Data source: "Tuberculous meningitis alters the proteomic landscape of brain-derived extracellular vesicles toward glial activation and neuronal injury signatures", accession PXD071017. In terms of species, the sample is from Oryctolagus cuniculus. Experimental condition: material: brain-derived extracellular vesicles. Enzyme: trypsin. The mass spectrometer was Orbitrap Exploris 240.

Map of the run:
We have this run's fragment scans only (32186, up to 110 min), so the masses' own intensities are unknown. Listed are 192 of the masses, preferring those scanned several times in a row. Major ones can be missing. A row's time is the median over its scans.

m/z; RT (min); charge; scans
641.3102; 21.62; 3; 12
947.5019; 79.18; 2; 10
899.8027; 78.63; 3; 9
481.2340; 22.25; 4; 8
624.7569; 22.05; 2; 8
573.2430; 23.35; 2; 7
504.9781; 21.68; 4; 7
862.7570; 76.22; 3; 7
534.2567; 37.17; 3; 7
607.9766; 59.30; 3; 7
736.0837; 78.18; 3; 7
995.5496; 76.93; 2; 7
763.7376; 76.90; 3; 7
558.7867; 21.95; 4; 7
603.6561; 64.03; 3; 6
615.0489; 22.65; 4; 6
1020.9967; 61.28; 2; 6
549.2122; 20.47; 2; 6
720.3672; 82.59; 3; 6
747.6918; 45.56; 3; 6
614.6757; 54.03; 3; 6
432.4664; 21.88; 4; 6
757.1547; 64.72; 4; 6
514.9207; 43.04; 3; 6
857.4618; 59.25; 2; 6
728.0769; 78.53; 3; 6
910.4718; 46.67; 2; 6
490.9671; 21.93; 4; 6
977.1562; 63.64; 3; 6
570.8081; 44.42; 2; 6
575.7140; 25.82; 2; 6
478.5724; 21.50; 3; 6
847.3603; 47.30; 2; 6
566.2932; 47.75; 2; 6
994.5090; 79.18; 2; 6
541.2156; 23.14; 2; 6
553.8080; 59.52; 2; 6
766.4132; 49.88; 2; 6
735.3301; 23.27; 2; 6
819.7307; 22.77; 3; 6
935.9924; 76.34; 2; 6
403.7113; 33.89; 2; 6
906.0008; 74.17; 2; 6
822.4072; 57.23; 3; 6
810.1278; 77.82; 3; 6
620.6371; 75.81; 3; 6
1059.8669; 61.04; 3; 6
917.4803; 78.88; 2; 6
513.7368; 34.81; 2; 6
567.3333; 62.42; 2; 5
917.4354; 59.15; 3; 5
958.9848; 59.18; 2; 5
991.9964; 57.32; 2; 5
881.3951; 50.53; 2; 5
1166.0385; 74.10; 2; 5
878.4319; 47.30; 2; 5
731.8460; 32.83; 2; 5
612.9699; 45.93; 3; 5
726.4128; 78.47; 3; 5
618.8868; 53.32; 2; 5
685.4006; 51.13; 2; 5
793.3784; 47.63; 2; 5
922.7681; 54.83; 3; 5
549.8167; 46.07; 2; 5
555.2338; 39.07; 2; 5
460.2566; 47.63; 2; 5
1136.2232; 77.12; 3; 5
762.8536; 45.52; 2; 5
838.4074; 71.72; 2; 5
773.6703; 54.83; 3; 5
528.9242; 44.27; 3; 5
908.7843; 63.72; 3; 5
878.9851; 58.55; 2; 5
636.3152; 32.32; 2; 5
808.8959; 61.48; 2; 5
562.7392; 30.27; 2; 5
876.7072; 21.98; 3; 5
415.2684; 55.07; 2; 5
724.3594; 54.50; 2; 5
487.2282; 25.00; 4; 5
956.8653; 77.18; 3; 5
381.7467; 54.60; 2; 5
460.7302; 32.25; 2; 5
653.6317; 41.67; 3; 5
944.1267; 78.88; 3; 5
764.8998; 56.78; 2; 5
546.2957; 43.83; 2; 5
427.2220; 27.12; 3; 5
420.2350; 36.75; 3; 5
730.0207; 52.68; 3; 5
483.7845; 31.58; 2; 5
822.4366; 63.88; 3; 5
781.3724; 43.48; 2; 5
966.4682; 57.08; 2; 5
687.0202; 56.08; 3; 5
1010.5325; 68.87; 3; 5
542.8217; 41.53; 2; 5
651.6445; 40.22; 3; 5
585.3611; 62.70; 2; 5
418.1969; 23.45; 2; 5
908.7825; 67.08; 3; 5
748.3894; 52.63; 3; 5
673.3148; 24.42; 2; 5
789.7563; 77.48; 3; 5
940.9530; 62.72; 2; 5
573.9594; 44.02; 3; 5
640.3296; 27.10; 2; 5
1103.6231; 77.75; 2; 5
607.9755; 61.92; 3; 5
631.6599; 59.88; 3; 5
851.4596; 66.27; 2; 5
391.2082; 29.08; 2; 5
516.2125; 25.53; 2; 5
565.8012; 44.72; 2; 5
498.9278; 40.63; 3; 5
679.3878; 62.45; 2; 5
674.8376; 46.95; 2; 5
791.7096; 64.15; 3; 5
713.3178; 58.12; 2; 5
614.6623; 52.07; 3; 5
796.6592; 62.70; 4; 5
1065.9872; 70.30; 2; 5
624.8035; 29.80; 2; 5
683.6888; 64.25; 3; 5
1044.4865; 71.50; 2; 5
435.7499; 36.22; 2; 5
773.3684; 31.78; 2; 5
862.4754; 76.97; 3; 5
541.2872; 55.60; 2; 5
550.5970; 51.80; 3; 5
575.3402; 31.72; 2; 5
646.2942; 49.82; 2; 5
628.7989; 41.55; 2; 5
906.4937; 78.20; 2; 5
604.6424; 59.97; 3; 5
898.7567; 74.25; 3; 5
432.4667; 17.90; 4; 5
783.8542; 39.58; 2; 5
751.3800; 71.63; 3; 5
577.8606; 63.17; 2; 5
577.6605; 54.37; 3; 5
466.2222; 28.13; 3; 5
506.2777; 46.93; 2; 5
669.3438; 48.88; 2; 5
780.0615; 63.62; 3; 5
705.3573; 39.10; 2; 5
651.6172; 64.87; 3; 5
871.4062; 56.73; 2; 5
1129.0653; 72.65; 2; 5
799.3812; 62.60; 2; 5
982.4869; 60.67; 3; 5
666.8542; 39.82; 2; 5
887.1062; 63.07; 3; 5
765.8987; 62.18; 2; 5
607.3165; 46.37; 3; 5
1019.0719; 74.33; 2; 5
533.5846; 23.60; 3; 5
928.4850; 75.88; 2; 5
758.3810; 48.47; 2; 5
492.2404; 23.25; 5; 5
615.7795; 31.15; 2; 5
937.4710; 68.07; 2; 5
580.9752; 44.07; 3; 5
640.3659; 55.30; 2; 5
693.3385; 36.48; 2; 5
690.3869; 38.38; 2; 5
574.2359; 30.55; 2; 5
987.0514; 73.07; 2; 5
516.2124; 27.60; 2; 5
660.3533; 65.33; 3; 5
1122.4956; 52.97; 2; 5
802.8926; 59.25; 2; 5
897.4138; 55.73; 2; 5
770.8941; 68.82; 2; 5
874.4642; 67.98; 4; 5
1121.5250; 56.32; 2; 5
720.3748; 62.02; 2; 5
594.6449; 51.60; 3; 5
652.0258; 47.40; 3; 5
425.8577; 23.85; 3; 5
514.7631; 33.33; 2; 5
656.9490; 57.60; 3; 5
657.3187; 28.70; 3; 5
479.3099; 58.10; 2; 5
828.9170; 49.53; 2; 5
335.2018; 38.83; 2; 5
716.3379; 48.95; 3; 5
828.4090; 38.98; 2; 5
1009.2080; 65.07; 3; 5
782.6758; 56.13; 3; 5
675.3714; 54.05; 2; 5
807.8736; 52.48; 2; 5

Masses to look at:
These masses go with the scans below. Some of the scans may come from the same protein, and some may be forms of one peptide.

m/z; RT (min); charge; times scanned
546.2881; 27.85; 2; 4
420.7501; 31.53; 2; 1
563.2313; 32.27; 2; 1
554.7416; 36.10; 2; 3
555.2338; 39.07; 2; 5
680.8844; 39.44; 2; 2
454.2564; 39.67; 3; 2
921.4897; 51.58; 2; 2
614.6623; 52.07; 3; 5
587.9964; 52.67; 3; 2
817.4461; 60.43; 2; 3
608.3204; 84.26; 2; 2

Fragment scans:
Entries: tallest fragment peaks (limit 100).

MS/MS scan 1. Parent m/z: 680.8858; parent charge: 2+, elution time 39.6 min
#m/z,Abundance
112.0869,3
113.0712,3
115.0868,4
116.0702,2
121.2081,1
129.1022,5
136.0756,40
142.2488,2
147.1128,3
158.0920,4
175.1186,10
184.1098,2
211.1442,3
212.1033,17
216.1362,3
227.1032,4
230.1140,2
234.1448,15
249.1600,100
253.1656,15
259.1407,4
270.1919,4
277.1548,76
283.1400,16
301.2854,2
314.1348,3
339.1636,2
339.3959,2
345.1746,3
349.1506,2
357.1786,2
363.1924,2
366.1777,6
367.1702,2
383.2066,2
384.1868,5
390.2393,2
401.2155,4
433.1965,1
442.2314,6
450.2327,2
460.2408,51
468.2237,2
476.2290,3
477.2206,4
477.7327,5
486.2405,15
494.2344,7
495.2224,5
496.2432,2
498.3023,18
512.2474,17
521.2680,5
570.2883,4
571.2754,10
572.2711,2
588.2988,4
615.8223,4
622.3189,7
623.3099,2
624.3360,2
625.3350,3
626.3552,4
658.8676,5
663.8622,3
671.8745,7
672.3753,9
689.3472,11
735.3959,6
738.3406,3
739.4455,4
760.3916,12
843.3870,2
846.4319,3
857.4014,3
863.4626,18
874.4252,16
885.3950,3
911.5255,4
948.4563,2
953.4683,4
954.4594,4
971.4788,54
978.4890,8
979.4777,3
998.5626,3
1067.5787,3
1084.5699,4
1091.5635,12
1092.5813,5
Matched peaks:
* 175.1186 = y1
* 363.1924 = y3
* 450.2327 = y4
* 521.2680 = y5
* 622.3189 = y6
* 735.3959 = y7
* 863.4626 = y8
* 978.4890 = y9
* 1091.5635 = y10
* 624.3360 = y11++
* 270.1919 = b2
* 498.3023 = b4
* 626.3552 = b5
* 739.4455 = b6
* 911.5255 = b8
* 998.5626 = b9
* 158.0920 = y1-NH3
* 259.1407 = y2-NH3
* 433.1965 = y4-NH3
* 846.4319 = y8-NH3
* 615.8223 = y11-NH3++
* 253.1656 = b2-NH3
* 1067.5787 = b10-H2O
* 671.8745 = precursor-H2O++
* 672.3753 = precursor-NH3++
* 357.1786 = int. LDQ
* 112.0869 = imm R-NH3
Peptide matches: {"LRLDQLTASSTR": 0.90}
Source protein: Glial fibrillary acidic protein (GFAP, A0A5F9CMJ0)
Probably mixed in: YLIPNATQPESK, charge 2, m/z 680.86; its peaks: y1 147.1128, y2 234.1448, b2 277.1548, b3 390.2393, y4 460.2408, y5 588.2988, y6 689.3472, y8 874.4252, y9 971.4788

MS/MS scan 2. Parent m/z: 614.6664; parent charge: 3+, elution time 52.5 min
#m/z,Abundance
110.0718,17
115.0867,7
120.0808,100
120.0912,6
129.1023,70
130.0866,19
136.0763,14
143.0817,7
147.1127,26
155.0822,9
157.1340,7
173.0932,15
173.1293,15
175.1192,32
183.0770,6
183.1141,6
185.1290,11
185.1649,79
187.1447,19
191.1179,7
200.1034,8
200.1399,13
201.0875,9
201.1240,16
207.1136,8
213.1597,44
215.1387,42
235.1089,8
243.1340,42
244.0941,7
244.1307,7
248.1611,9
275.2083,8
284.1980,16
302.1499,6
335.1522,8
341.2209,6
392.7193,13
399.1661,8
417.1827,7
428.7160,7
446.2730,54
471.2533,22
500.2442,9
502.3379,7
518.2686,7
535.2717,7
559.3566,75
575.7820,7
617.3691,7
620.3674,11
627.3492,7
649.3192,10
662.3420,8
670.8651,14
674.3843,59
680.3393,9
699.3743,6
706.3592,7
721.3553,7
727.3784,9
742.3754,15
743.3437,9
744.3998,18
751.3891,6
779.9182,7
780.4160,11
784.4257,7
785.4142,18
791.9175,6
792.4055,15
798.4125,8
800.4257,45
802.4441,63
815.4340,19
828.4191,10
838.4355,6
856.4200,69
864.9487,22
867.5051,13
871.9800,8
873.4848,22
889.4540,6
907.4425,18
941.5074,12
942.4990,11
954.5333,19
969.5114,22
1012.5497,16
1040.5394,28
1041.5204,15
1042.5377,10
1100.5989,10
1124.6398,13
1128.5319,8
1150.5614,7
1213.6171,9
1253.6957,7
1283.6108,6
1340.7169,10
Matched peaks:
* 175.1192 = y1
* 446.2730 = y4
* 559.3566 = y5
* 674.3843 = y6
* 802.4441 = y7
* 873.4848 = y8
* 1100.5989 = y10
* 800.4257 = y14++
* 864.9487 = y15++
* 243.1340 = b2
* 471.2533 = b4
* 627.3492 = b5
* 742.3754 = b6
* 856.4200 = b7
* 428.7160 = b7++
* 969.5114 = b8
* 1040.5394 = b9
* 1283.6108 = b11
* 727.3784 = b13++
* 784.4257 = y7-H2O
* 785.4142 = y7-NH3
* 392.7193 = y7-H2O++
* 791.9175 = y14-NH3++
* 215.1387 = a2
* 828.4191 = a7
* 941.5074 = a8
* 1012.5497 = a9
* 157.1340 = int. LA-CO
* 185.1290 = int. LA
* 200.1034 = int. AQ
* 244.0941 = int. QD
* 500.2442 = int. VERD
Peptide matches: {"LEVERDNLAQDLGTLR": 0.90}
Source protein: Glial fibrillary acidic protein (GFAP, A0A5F9CMJ0)

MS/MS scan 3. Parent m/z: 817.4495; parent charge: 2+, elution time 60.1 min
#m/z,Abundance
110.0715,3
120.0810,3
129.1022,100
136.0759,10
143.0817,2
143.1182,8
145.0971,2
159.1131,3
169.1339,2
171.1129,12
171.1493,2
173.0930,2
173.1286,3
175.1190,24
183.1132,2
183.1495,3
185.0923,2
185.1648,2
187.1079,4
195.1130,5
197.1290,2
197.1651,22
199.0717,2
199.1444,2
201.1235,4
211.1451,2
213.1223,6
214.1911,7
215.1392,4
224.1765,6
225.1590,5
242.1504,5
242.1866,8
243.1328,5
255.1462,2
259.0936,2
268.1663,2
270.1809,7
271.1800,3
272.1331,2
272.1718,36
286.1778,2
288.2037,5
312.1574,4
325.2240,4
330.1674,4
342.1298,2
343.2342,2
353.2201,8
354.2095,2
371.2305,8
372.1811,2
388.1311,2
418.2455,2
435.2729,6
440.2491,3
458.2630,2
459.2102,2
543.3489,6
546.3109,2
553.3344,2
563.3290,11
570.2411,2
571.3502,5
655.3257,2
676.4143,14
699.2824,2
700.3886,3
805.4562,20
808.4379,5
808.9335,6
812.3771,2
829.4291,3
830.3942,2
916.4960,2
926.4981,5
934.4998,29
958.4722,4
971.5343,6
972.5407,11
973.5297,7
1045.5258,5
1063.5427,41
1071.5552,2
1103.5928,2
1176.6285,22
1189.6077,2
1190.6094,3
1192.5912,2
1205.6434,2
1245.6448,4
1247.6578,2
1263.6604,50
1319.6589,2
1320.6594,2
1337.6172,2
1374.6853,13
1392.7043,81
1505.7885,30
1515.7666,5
Matched peaks:
* 175.1190 = y1
* 288.2037 = y2
* 435.2729 = y3
* 563.3290 = y4
* 676.4143 = y5
* 805.4562 = y6
* 934.4998 = y7
* 1063.5427 = y8
* 1176.6285 = y9
* 1263.6604 = y10
* 1392.7043 = y11
* 1505.7885 = y12
* 242.1866 = b2
* 371.2305 = b3
* 458.2630 = b4
* 571.3502 = b5
* 700.3886 = b6
* 829.4291 = b7
* 958.4722 = b8
* 1071.5552 = b9
* 271.1800 = y2-NH3
* 418.2455 = y3-NH3
* 916.4960 = y7-H2O
* 1045.5258 = y8-H2O
* 1245.6448 = y10-H2O
* 1374.6853 = y11-H2O
* 224.1765 = b2-H2O
* 225.1590 = b2-NH3
* 353.2201 = b3-H2O
* 440.2491 = b4-H2O
* 553.3344 = b5-H2O
* 214.1911 = a2
* 343.2342 = a3
* 543.3489 = a5
* 808.4379 = precursor-H2O++
* 808.9335 = precursor-NH3++
* 173.1286 = int. SL-CO
* 183.1132 = int. SL-H2O
* 201.1235 = int. SL
* 215.1392 = int. IE-CO
* 242.1504 = int. IQ
* 243.1328 = int. IE
* 259.0936 = int. EE
* 312.1574 = int. IES-H2O
* 330.1674 = int. IES
* 459.2102 = int. ESLE
* 120.0810 = imm F
Peptide matches: {"KIESLEEEIQFLR": 0.90}
Source protein: Glial fibrillary acidic protein (GFAP, A0A5F9CMJ0)

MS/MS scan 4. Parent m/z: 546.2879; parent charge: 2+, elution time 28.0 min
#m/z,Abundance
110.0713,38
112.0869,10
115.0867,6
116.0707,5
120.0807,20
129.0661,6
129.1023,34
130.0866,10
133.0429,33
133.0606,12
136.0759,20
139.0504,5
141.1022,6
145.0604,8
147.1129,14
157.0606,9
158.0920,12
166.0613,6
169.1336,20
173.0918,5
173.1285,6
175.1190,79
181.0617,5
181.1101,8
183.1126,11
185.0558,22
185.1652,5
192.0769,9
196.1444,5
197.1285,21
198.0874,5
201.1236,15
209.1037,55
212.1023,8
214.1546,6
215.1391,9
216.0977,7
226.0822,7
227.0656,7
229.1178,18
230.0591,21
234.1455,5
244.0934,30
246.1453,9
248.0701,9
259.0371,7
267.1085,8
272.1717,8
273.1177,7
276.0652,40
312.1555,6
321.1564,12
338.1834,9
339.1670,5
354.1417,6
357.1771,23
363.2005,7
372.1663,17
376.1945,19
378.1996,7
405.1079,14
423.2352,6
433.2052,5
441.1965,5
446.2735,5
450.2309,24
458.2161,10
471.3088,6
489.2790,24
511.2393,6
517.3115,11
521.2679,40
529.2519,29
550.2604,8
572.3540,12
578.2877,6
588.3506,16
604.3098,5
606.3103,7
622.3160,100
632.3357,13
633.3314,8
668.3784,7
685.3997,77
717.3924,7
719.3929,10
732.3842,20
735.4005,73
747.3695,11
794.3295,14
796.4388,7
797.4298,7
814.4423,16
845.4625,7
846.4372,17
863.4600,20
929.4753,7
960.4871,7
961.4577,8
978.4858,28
Relative to scan 1, this peptide measures about 269.20 Da lighter. Shared peaks include that scan's y1, y3, y4, y5, y6, y7, y8 and y9.
Matched peaks:
* 175.1190 = y1
* 363.2005 = y3
* 450.2309 = y4
* 521.2679 = y5
* 622.3160 = y6
* 735.4005 = y7
* 863.4600 = y8
* 978.4858 = y9
* 229.1178 = b2
* 357.1771 = b3
* 158.0920 = y1-NH3
* 433.2052 = y4-NH3
* 604.3098 = y6-H2O
* 717.3924 = y7-H2O
* 846.4372 = y8-NH3
* 961.4577 = y9-NH3
* 339.1670 = b3-H2O
* 201.1236 = a2
* 112.0869 = imm R-NH3
Peptide matches: {"LDQLTASSTR": 0.99}
Source protein: Glial fibrillary acidic protein (GFAP, A0A5F9CMJ0)
Probably mixed in: C[Carbamidomethyl]DEPVLSNR, charge 2, m/z 545.25; its peaks: b2 276.0652, y3 376.1945, b3 405.1079, y4 489.2790, y5 588.3506, y6 685.3997, y7 814.4423, y8 929.4753

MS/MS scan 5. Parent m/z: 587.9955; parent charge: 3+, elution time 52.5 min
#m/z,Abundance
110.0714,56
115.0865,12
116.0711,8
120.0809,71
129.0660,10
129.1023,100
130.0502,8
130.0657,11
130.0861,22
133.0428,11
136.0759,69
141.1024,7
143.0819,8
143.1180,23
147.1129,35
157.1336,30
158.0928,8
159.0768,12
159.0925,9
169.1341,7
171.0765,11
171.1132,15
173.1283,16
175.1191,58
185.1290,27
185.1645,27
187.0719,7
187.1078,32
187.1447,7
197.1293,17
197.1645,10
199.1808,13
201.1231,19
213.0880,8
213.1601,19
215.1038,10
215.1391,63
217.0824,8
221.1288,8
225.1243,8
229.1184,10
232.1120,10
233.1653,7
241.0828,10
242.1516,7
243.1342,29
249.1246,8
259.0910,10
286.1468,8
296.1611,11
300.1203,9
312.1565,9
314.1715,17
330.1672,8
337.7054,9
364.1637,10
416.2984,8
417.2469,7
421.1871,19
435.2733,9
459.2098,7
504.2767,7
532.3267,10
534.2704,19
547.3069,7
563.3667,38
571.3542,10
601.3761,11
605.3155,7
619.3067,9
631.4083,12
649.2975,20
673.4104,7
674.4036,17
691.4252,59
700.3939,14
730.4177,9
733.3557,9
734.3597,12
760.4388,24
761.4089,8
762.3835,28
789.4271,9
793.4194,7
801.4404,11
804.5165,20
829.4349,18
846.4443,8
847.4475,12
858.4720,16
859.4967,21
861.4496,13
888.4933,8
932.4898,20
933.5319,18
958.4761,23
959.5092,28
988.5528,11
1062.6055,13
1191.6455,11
Compared with scan 3, this peptide measures about 128.08 Da heavier. Shared peaks include that scan's b5, b6, b7 and b8. Moved by the same mass: scan 3's y3 to 563.3667 (y4 here), y4 to 691.4252 (y5 here), y8 to 1191.6455 (y9 here).
Matched peaks:
* 147.1129 = y1
* 416.2984 = y3
* 563.3667 = y4
* 691.4252 = y5
* 804.5165 = y6
* 1062.6055 = y8
* 1191.6455 = y9
* 571.3542 = b5
* 700.3939 = b6
* 829.4349 = b7
* 958.4761 = b8
* 129.1023 = y1-H2O
* 130.0861 = y1-NH3
* 674.4036 = y5-NH3
* 337.7054 = y5-NH3++
* 801.4404 = a7
* 312.1565 = int. IES-H2O
* 330.1672 = int. IES
* 459.2098 = int. ESLE
* 120.0809 = imm F
Peptide matches: {"KIESLEEEIQFLRK": 0.99}
Source protein: Glial fibrillary acidic protein (GFAP, A0A5F9CMJ0)

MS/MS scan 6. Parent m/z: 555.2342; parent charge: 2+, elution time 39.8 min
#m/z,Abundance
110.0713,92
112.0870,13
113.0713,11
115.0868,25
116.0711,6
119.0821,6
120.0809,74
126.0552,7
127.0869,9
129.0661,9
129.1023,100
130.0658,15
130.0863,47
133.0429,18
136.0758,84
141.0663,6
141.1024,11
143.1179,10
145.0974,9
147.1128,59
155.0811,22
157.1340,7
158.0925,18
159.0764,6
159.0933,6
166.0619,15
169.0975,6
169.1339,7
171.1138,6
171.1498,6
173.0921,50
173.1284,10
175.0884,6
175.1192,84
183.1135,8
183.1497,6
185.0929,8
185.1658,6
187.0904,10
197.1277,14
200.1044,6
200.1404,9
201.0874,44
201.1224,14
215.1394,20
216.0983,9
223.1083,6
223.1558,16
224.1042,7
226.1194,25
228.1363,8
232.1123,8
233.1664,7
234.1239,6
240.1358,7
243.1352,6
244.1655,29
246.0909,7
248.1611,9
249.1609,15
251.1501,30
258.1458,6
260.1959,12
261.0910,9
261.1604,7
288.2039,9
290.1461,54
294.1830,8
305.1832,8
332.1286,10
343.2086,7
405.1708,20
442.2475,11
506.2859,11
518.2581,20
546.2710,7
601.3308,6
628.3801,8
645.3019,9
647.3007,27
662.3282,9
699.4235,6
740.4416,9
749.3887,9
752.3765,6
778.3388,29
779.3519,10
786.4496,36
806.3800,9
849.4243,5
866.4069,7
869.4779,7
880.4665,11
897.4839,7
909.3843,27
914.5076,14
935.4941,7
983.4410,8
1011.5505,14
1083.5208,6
Matched peaks:
* 175.1192 = y1
* 290.1461 = y2
* 405.1708 = y3
* 518.2581 = y4
* 647.3007 = y5
* 778.3388 = y6
* 909.3843 = y7
* 201.0874 = b2
* 332.1286 = b3
* 158.0925 = y1-NH3
* 173.0921 = a2
* 112.0870 = imm R-NH3
Peptide matches: {"AEMMELN[Deamidated]DR": 0.99}
Source protein: Glial fibrillary acidic protein (GFAP, A0A5F9CMJ0)

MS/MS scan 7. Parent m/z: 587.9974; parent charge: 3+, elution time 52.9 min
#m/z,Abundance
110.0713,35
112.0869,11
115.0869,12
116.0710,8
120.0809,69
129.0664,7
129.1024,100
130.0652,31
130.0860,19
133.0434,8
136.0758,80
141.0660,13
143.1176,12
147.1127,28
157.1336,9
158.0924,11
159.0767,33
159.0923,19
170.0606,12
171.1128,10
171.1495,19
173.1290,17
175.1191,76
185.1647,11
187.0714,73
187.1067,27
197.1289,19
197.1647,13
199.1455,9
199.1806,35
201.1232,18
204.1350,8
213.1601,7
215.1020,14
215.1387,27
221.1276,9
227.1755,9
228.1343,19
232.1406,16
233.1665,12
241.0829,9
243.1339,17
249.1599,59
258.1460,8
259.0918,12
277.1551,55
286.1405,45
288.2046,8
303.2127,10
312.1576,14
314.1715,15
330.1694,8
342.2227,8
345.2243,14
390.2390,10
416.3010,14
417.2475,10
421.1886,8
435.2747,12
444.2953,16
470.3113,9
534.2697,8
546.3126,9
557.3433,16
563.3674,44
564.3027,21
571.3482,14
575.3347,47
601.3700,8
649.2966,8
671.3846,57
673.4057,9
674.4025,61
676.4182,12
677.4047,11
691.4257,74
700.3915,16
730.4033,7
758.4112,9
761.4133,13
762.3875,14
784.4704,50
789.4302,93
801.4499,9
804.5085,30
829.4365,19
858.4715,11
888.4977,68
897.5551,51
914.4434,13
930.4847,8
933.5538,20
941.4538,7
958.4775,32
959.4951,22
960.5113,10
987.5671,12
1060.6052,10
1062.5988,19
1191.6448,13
Same precursor as scan 5 and at about the same time. The peaks in common include scan 5's b8, y1, y3, y4, y5, y6, y8 and y9.
Matched peaks:
* 147.1127 = y1
* 303.2127 = y2
* 416.3010 = y3
* 563.3674 = y4
* 691.4257 = y5
* 804.5085 = y6
* 933.5538 = y7
* 1062.5988 = y8
* 1191.6448 = y9
* 571.3482 = b5
* 700.3915 = b6
* 829.4365 = b7
* 958.4775 = b8
* 129.1024 = y1-H2O
* 130.0860 = y1-NH3
* 674.4025 = y5-NH3
* 941.4538 = b8-NH3
* 930.4847 = a8
* 312.1576 = int. IES-H2O
* 330.1694 = int. IES
* 112.0869 = imm R-NH3
* 120.0809 = imm F
Peptide matches: {"KIESLEEEIQFLRK": 0.99}
Source protein: Glial fibrillary acidic protein (GFAP, A0A5F9CMJ0)
Probably mixed in: LYLINSPVVR, charge 2, m/z 587.35; its peaks: y1 175.1191, b2 277.1551, b3 390.2390, y4 470.3113, y5 557.3433, y6 671.3846, y7 784.4704, b7 801.4499, y8 897.5551

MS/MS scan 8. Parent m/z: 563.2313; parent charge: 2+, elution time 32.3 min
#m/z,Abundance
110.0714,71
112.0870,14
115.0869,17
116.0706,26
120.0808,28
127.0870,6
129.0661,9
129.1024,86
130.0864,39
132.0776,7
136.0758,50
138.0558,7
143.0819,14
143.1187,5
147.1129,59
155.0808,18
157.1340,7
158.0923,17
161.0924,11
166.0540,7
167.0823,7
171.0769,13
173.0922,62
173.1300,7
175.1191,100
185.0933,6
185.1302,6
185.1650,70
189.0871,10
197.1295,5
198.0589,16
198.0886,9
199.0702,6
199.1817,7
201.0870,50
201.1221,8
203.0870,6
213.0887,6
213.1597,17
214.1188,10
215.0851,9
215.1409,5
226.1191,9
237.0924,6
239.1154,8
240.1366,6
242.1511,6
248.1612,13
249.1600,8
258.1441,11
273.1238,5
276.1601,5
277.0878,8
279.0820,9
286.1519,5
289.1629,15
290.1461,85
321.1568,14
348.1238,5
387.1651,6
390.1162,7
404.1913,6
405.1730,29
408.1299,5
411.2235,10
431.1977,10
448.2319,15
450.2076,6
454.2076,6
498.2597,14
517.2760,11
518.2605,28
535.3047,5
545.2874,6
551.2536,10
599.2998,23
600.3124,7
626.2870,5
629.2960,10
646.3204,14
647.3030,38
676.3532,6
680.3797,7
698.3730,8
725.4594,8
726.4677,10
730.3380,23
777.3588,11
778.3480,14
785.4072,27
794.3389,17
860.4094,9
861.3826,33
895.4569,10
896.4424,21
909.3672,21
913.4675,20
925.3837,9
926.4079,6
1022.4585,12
Relative to scan 6, this peptide measures about 15.99 Da heavier. Shared peaks include scan 6's b2, y1, y2, y3, y4, y5 and y6. Shifted by that mass: that scan's b3 to 348.1238, y7 to 925.3837.
Matched peaks:
* 175.1191 = y1
* 290.1461 = y2
* 405.1730 = y3
* 518.2605 = y4
* 647.3030 = y5
* 778.3480 = y6
* 925.3837 = y7
* 201.0870 = b2
* 348.1238 = b3
* 158.0923 = y1-NH3
* 273.1238 = y2-NH3
* 387.1651 = y3-H2O
* 629.2960 = y5-H2O
* 861.3826 = y7-CH4SO
* 173.0922 = a2
* 390.1162 = int. EM[Oxidation]M-H2O
* 408.1299 = int. EM[Oxidation]M
* 112.0870 = imm R-NH3
Peptide matches: {"AEM[Oxidation]MELN[Deamidated]DR": 0.65, "AEMM[Oxidation]ELN[Deamidated]DR": 0.30}
Too few site-determining ions to place the modification firmly.
Source protein: Glial fibrillary acidic protein (GFAP, A0A5F9CMJ0)

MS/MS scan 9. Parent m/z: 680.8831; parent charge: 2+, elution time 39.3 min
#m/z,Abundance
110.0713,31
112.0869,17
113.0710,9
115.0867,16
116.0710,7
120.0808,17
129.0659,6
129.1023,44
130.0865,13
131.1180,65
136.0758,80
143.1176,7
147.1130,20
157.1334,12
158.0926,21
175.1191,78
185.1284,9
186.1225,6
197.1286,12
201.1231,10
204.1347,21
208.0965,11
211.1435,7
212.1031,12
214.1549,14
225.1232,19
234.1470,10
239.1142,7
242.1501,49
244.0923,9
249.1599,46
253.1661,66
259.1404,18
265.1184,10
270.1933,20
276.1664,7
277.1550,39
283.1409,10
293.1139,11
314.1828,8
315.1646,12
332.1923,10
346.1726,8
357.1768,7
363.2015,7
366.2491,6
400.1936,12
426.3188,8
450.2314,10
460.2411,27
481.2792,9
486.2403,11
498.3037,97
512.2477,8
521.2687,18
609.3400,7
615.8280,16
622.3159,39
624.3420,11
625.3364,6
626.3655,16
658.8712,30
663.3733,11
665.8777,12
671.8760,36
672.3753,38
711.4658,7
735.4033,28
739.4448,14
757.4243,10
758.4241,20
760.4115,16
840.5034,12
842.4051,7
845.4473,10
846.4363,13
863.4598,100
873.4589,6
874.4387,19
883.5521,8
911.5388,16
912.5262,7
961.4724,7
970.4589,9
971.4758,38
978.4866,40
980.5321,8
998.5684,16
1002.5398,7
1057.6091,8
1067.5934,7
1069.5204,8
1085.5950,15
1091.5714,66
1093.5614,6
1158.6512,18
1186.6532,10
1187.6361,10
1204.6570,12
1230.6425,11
The same precursor as scan 1 and at about the same time. The peaks in common include that scan's y4, y5, y6, y7, y8, y9, y10 and y11++.
Matched peaks:
* 175.1191 = y1
* 276.1664 = y2
* 363.2015 = y3
* 450.2314 = y4
* 521.2687 = y5
* 622.3159 = y6
* 735.4033 = y7
* 863.4598 = y8
* 978.4866 = y9
* 1091.5714 = y10
* 624.3420 = y11++
* 270.1933 = b2
* 498.3037 = b4
* 626.3655 = b5
* 739.4448 = b6
* 840.5034 = b7
* 911.5388 = b8
* 998.5684 = b9
* 1085.5950 = b10
* 1186.6532 = b11
* 158.0926 = y1-NH3
* 259.1404 = y2-NH3
* 346.1726 = y3-NH3
* 845.4473 = y8-H2O
* 846.4363 = y8-NH3
* 961.4724 = y9-NH3
* 1230.6425 = y11-NH3
* 615.8280 = y11-NH3++
* 253.1661 = b2-NH3
* 366.2491 = b3-NH3
* 481.2792 = b4-NH3
* 609.3400 = b5-NH3
* 1067.5934 = b10-H2O
* 1057.6091 = a10
* 1158.6512 = a11
* 671.8760 = precursor-H2O++
* 672.3753 = precursor-NH3++
* 214.1549 = int. QL-CO
* 242.1501 = int. QL
* 244.0923 = int. DQ
* 357.1768 = int. LDQ
* 112.0869 = imm R-NH3
Peptide matches: {"LRLDQLTASSTR": 0.99}
Source protein: Glial fibrillary acidic protein (GFAP, A0A5F9CMJ0)

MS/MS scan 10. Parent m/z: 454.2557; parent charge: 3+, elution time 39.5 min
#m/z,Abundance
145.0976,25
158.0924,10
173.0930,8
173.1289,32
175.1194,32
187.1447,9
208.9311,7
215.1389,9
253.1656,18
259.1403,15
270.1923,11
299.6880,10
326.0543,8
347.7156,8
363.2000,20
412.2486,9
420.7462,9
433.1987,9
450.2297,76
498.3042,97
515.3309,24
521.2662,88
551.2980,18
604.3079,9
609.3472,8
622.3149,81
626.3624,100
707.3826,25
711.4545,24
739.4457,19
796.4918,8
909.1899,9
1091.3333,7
Same neutral mass as scan 9, at another charge and at about the same time. Shared peaks include scan 9's b4, b5, b6, y1, y3, y4, y5 and y6.
Matched peaks:
* 175.1194 = y1
* 363.2000 = y3
* 450.2297 = y4
* 521.2662 = y5
* 622.3149 = y6
* 270.1923 = b2
* 498.3042 = b4
* 626.3624 = b5
* 739.4457 = b6
* 420.7462 = b7++
* 158.0924 = y1-NH3
* 259.1403 = y2-NH3
* 433.1987 = y4-NH3
* 604.3079 = y6-H2O
* 253.1656 = b2-NH3
* 711.4545 = a6
* 145.0976 = int. TA-CO
* 173.0930 = int. TA
* 187.1447 = int. LT-CO
* 215.1389 = int. LT
Peptide matches: {"LRLDQLTASSTR": 0.99}
Source protein: Glial fibrillary acidic protein (GFAP, A0A5F9CMJ0)

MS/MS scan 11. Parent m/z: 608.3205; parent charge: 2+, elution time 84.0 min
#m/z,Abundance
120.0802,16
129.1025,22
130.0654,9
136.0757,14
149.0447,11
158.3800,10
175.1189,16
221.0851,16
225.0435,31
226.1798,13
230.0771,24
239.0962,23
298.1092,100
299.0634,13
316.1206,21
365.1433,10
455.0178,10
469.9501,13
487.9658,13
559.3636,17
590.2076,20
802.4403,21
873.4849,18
Compared with scan 2, the neutral mass is about 626.35 Da lighter. Shared peaks include that scan's y1, y7 and y8.
Matched peaks:
* 175.1189 = y1
* 802.4403 = y7
* 873.4849 = y8
* 230.0771 = b2
Peptide matches: {"DNLAQDLGTLR": 0.99}
Source protein: Glial fibrillary acidic protein (GFAP, A0A5F9CMJ0)

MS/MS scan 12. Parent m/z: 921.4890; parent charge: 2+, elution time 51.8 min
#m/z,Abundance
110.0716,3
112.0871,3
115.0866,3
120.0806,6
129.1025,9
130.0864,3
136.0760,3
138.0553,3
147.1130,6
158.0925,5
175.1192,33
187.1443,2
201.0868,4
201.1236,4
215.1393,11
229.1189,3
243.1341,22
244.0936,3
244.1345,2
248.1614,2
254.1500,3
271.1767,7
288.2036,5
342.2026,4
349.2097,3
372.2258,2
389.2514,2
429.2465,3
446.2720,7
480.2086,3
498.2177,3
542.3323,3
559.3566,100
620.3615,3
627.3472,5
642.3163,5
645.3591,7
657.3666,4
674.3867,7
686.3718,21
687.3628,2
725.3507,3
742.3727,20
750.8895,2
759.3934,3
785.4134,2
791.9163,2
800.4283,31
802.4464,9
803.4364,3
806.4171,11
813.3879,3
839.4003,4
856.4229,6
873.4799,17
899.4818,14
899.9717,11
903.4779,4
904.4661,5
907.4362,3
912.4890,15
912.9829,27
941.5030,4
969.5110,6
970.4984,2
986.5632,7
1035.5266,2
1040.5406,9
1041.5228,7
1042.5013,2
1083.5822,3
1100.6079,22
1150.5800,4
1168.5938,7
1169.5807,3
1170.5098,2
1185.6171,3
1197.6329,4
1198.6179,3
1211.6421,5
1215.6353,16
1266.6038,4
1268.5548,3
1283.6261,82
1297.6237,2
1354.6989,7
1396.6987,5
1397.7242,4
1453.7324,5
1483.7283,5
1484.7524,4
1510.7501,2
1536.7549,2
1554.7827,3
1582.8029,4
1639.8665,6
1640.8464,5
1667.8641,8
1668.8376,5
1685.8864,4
Same neutral mass as scan 2, in a different charge state. The peaks in common include scan 2's y1, y4, y5, y6, y7, y8, y10 and y14++.
Matched peaks:
* 175.1192 = y1
* 288.2036 = y2
* 389.2514 = y3
* 446.2720 = y4
* 559.3566 = y5
* 674.3867 = y6
* 802.4464 = y7
* 873.4799 = y8
* 986.5632 = y9
* 1100.6079 = y10
* 1215.6353 = y11
* 686.3718 = y12++
* 750.8895 = y13++
* 800.4283 = y14++
* 243.1341 = b2
* 342.2026 = b3
* 627.3472 = b5
* 742.3727 = b6
* 856.4229 = b7
* 1040.5406 = b9
* 1168.5938 = b10
* 1283.6261 = b11
* 642.3163 = b11++
* 1396.6987 = b12
* 1453.7324 = b13
* 1554.7827 = b14
* 1667.8641 = b15
* 158.0925 = y1-NH3
* 271.1767 = y2-NH3
* 372.2258 = y3-NH3
* 429.2465 = y4-NH3
* 542.3323 = y5-NH3
* 785.4134 = y7-NH3
* 1083.5822 = y10-NH3
* 1197.6329 = y11-H2O
* 1198.6179 = y11-NH3
* 1354.6989 = y12-NH3
* 791.9163 = y14-NH3++
* 725.3507 = b6-NH3
* 1150.5800 = b10-H2O
* 1266.6038 = b11-NH3
* 1536.7549 = b14-H2O
* 215.1393 = a2
* 1639.8665 = a15
* 912.4890 = precursor-H2O++
* 912.9829 = precursor-NH3++
* 201.1236 = int. EV-CO
* 229.1189 = int. EV
* 244.0936 = int. QD
* 112.0871 = imm R-NH3
Peptide matches: {"LEVERDNLAQDLGTLR": 0.99}
Source protein: Glial fibrillary acidic protein (GFAP, A0A5F9CMJ0)

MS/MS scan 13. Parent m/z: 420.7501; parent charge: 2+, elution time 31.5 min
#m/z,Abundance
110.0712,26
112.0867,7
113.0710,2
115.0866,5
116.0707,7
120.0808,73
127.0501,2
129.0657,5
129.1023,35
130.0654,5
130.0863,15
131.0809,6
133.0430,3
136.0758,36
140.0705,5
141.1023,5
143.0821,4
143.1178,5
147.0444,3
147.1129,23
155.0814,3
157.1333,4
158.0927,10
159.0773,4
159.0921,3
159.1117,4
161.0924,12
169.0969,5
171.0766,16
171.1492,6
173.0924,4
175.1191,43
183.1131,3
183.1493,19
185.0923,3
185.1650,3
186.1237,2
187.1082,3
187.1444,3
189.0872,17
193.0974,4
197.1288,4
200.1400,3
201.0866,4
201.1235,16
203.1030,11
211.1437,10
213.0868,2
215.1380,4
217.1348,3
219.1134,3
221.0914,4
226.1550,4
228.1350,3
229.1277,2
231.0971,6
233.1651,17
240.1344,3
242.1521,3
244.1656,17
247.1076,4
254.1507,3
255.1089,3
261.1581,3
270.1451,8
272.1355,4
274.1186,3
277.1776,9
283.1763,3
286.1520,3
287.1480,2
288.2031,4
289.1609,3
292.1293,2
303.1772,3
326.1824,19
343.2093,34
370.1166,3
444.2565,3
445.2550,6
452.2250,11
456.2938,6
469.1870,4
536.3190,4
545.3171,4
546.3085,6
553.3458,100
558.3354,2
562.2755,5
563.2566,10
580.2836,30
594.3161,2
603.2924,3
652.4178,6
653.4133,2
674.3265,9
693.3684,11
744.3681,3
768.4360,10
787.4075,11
Matched peaks:
* 175.1191 = y1
* 343.2093 = y3
* 456.2938 = y4
* 553.3458 = y5
* 277.1776 = y5++
* 652.4178 = y6
* 189.0872 = b2
* 158.0927 = y1-NH3
* 229.1277 = y2-NH3
* 326.1824 = y3-NH3
* 536.3190 = y5-NH3
* 171.0766 = b2-H2O
* 270.1451 = b3-H2O
* 161.0924 = a2
* 112.0867 = imm R-NH3
Peptide matches: {"TSVPLPAR": 0.99}
Source protein: Glial fibrillary acidic protein (GFAP, A0A5F9CMJ0)

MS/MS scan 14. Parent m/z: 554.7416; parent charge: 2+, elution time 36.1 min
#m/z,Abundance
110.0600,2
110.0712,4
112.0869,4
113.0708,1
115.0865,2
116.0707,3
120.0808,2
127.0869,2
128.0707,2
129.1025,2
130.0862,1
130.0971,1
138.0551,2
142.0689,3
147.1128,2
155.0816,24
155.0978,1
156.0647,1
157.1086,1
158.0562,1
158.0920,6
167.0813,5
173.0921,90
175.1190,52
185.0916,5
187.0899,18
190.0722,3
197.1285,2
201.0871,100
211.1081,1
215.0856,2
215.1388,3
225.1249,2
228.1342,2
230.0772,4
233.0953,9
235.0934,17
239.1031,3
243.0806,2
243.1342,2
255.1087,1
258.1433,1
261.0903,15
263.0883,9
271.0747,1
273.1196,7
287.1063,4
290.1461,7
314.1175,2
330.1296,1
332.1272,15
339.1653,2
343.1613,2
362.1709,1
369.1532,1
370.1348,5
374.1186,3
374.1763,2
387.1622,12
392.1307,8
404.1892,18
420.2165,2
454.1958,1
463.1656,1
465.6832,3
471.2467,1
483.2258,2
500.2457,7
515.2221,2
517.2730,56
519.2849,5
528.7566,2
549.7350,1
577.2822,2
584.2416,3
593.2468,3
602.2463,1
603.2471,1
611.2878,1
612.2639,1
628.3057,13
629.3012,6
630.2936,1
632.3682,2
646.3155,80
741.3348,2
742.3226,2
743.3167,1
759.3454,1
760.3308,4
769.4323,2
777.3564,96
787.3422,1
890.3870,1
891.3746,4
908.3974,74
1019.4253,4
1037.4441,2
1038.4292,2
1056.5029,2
Against scan 6, this peptide measures about 0.99 Da lighter. Recurring here: that scan's b2, b3, y1 and y2. Shifted by that mass: scan 6's y3 to 404.1892, y4 to 517.2730, y5 to 646.3155, y6 to 777.3564, y7 to 908.3974.
Matched peaks:
* 175.1190 = y1
* 290.1461 = y2
* 404.1892 = y3
* 517.2730 = y4
* 646.3155 = y5
* 777.3564 = y6
* 908.3974 = y7
* 1037.4441 = y8
* 201.0871 = b2
* 332.1272 = b3
* 463.1656 = b4
* 157.1086 = y1-H2O
* 158.0920 = y1-NH3
* 273.1196 = y2-NH3
* 387.1622 = y3-NH3
* 500.2457 = y4-NH3
* 628.3057 = y5-H2O
* 759.3454 = y6-H2O
* 760.3308 = y6-NH3
* 890.3870 = y7-H2O
* 891.3746 = y7-NH3
* 1019.4253 = y8-H2O
* 314.1175 = b3-H2O
* 173.0921 = a2
* 215.1388 = int. EL-CO
* 225.1249 = int. EL-H2O
* 228.1342 = int. LN
* 230.0772 = int. ND
* 233.0953 = int. EM-CO
* 235.0934 = int. MM-CO
* 243.0806 = int. EM-H2O
* 243.1342 = int. EL
* 261.0903 = int. EM
* 263.0883 = int. MM
* 343.1613 = int. LND
* 374.1186 = int. EMM-H2O
* 374.1763 = int. MEL
* 392.1307 = int. EMM
* 112.0869 = imm R-NH3
Peptide matches: {"AEMMELNDR": 0.99}
Source protein: Glial fibrillary acidic protein (GFAP, A0A5F9CMJ0)

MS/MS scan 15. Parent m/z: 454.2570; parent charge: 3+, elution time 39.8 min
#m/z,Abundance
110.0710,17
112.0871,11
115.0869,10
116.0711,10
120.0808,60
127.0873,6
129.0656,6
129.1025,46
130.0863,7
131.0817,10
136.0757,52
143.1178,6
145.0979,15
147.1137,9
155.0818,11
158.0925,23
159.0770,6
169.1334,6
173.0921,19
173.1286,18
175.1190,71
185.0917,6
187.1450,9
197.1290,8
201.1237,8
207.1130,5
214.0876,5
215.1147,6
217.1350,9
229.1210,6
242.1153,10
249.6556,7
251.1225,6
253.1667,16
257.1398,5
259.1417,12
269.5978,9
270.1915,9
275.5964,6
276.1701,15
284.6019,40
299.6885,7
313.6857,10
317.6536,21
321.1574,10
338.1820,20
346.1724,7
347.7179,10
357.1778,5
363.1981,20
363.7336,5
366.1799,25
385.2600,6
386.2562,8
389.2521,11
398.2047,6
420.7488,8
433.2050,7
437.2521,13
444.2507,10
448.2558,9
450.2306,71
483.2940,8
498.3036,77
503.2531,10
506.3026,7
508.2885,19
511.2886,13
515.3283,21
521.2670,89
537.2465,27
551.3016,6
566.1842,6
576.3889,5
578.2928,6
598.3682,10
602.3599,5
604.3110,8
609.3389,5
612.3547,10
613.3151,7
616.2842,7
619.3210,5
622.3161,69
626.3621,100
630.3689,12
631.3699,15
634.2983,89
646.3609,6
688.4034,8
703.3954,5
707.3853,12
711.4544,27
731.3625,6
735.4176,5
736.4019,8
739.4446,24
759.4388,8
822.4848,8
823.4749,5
The same neutral mass as scan 9, at another charge. The peaks in common include scan 9's b5, b6, y1, y2, y3, y4, y5 and y6.
Matched peaks:
* 175.1190 = y1
* 276.1701 = y2
* 363.1981 = y3
* 450.2306 = y4
* 521.2670 = y5
* 622.3161 = y6
* 270.1915 = b2
* 498.3036 = b4
* 249.6556 = b4++
* 626.3621 = b5
* 313.6857 = b5++
* 739.4446 = b6
* 420.7488 = b7++
* 158.0925 = y1-NH3
* 259.1417 = y2-NH3
* 346.1724 = y3-NH3
* 433.2050 = y4-NH3
* 503.2531 = y5-H2O
* 604.3110 = y6-H2O
* 253.1667 = b2-NH3
* 127.0873 = b2-NH3++
* 609.3389 = b5-NH3
* 822.4848 = b7-H2O
* 823.4749 = b7-NH3
* 598.3682 = a5
* 711.4544 = a6
* 448.2558 = precursor-H2O+++
* 131.0817 = int. AS-CO
* 145.0979 = int. TA-CO
* 155.0818 = int. TA-H2O
* 159.0770 = int. AS
* 173.0921 = int. TA
* 357.1778 = int. LDQ
* 112.0871 = imm R-NH3
Peptide matches: {"LRLDQLTASSTR": 0.99}
Source protein: Glial fibrillary acidic protein (GFAP, A0A5F9CMJ0)

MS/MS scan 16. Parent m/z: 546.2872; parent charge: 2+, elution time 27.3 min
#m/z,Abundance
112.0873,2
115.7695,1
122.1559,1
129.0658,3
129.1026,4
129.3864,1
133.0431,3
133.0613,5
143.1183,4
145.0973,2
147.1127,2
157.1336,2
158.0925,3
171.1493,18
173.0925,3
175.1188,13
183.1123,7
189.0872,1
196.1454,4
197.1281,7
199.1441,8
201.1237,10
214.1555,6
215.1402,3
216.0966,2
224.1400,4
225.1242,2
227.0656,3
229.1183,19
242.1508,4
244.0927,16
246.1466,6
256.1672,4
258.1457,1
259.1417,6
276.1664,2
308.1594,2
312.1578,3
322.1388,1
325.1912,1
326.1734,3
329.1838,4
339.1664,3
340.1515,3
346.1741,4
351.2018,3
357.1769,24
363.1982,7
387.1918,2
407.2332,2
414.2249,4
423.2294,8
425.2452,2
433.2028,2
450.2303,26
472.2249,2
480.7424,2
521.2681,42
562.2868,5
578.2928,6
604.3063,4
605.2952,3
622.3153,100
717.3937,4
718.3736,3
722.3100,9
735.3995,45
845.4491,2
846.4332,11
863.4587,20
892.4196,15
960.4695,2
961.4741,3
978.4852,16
The same precursor as scan 4. Shared peaks include that scan's y1, y3, y4, y5, y6, y7, y8 and y9.
Matched peaks:
* 175.1188 = y1
* 276.1664 = y2
* 363.1982 = y3
* 450.2303 = y4
* 521.2681 = y5
* 622.3153 = y6
* 735.3995 = y7
* 863.4587 = y8
* 978.4852 = y9
* 229.1183 = b2
* 357.1769 = b3
* 158.0925 = y1-NH3
* 259.1417 = y2-NH3
* 346.1741 = y3-NH3
* 433.2028 = y4-NH3
* 604.3063 = y6-H2O
* 605.2952 = y6-NH3
* 717.3937 = y7-H2O
* 718.3736 = y7-NH3
* 845.4491 = y8-H2O
* 846.4332 = y8-NH3
* 423.2294 = y8-H2O++
* 960.4695 = y9-H2O
* 480.7424 = y9-H2O++
* 339.1664 = b3-H2O
* 340.1515 = b3-NH3
* 201.1237 = a2
* 329.1838 = a3
* 145.0973 = int. TA-CO
* 173.0925 = int. TA
* 189.0872 = int. ST
* 197.1281 = int. LT-H2O
* 214.1555 = int. QL-CO
* 215.1402 = int. LT
* 216.0966 = int. DQ-CO
* 242.1508 = int. QL
* 244.0927 = int. DQ
* 112.0873 = imm R-NH3
Peptide matches: {"LDQLTASSTR": 0.99}
Source protein: Glial fibrillary acidic protein (GFAP, A0A5F9CMJ0)
Probably mixed in: VVGIC[Carbamidomethyl]GTQEK, charge 2, m/z 545.78; its peaks: y1 147.1127, b2 199.1441, b3 256.1672, y5 562.2868, y6 722.3100, y8 892.4196

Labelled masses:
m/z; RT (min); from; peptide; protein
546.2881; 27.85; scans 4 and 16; LDQLTASSTR; GFAP
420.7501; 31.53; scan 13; TSVPLPAR; GFAP
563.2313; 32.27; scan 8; AEM[Oxidation]MELN[Deamidated]DR (site uncertain); GFAP
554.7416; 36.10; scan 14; AEMMELNDR; GFAP
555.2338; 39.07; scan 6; AEMMELN[Deamidated]DR; GFAP
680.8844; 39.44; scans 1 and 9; LRLDQLTASSTR; GFAP
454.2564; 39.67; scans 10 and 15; LRLDQLTASSTR; GFAP
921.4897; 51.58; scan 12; LEVERDNLAQDLGTLR; GFAP
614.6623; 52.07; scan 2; LEVERDNLAQDLGTLR; GFAP
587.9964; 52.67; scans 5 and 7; KIESLEEEIQFLRK; GFAP
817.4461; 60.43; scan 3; KIESLEEEIQFLR; GFAP
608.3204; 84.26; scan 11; DNLAQDLGTLR; GFAP

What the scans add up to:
- Scans 1, 2, 3, 4, 5, 6, 7, 8, 9, 10, 11, 12, 13, 14, 15 and 16: 8 peptides of Glial fibrillary acidic protein (GFAP, A0A5F9CMJ0). These scans cover residues 42-49, 71-79, 125-152 and 182-195 of its 515 residues.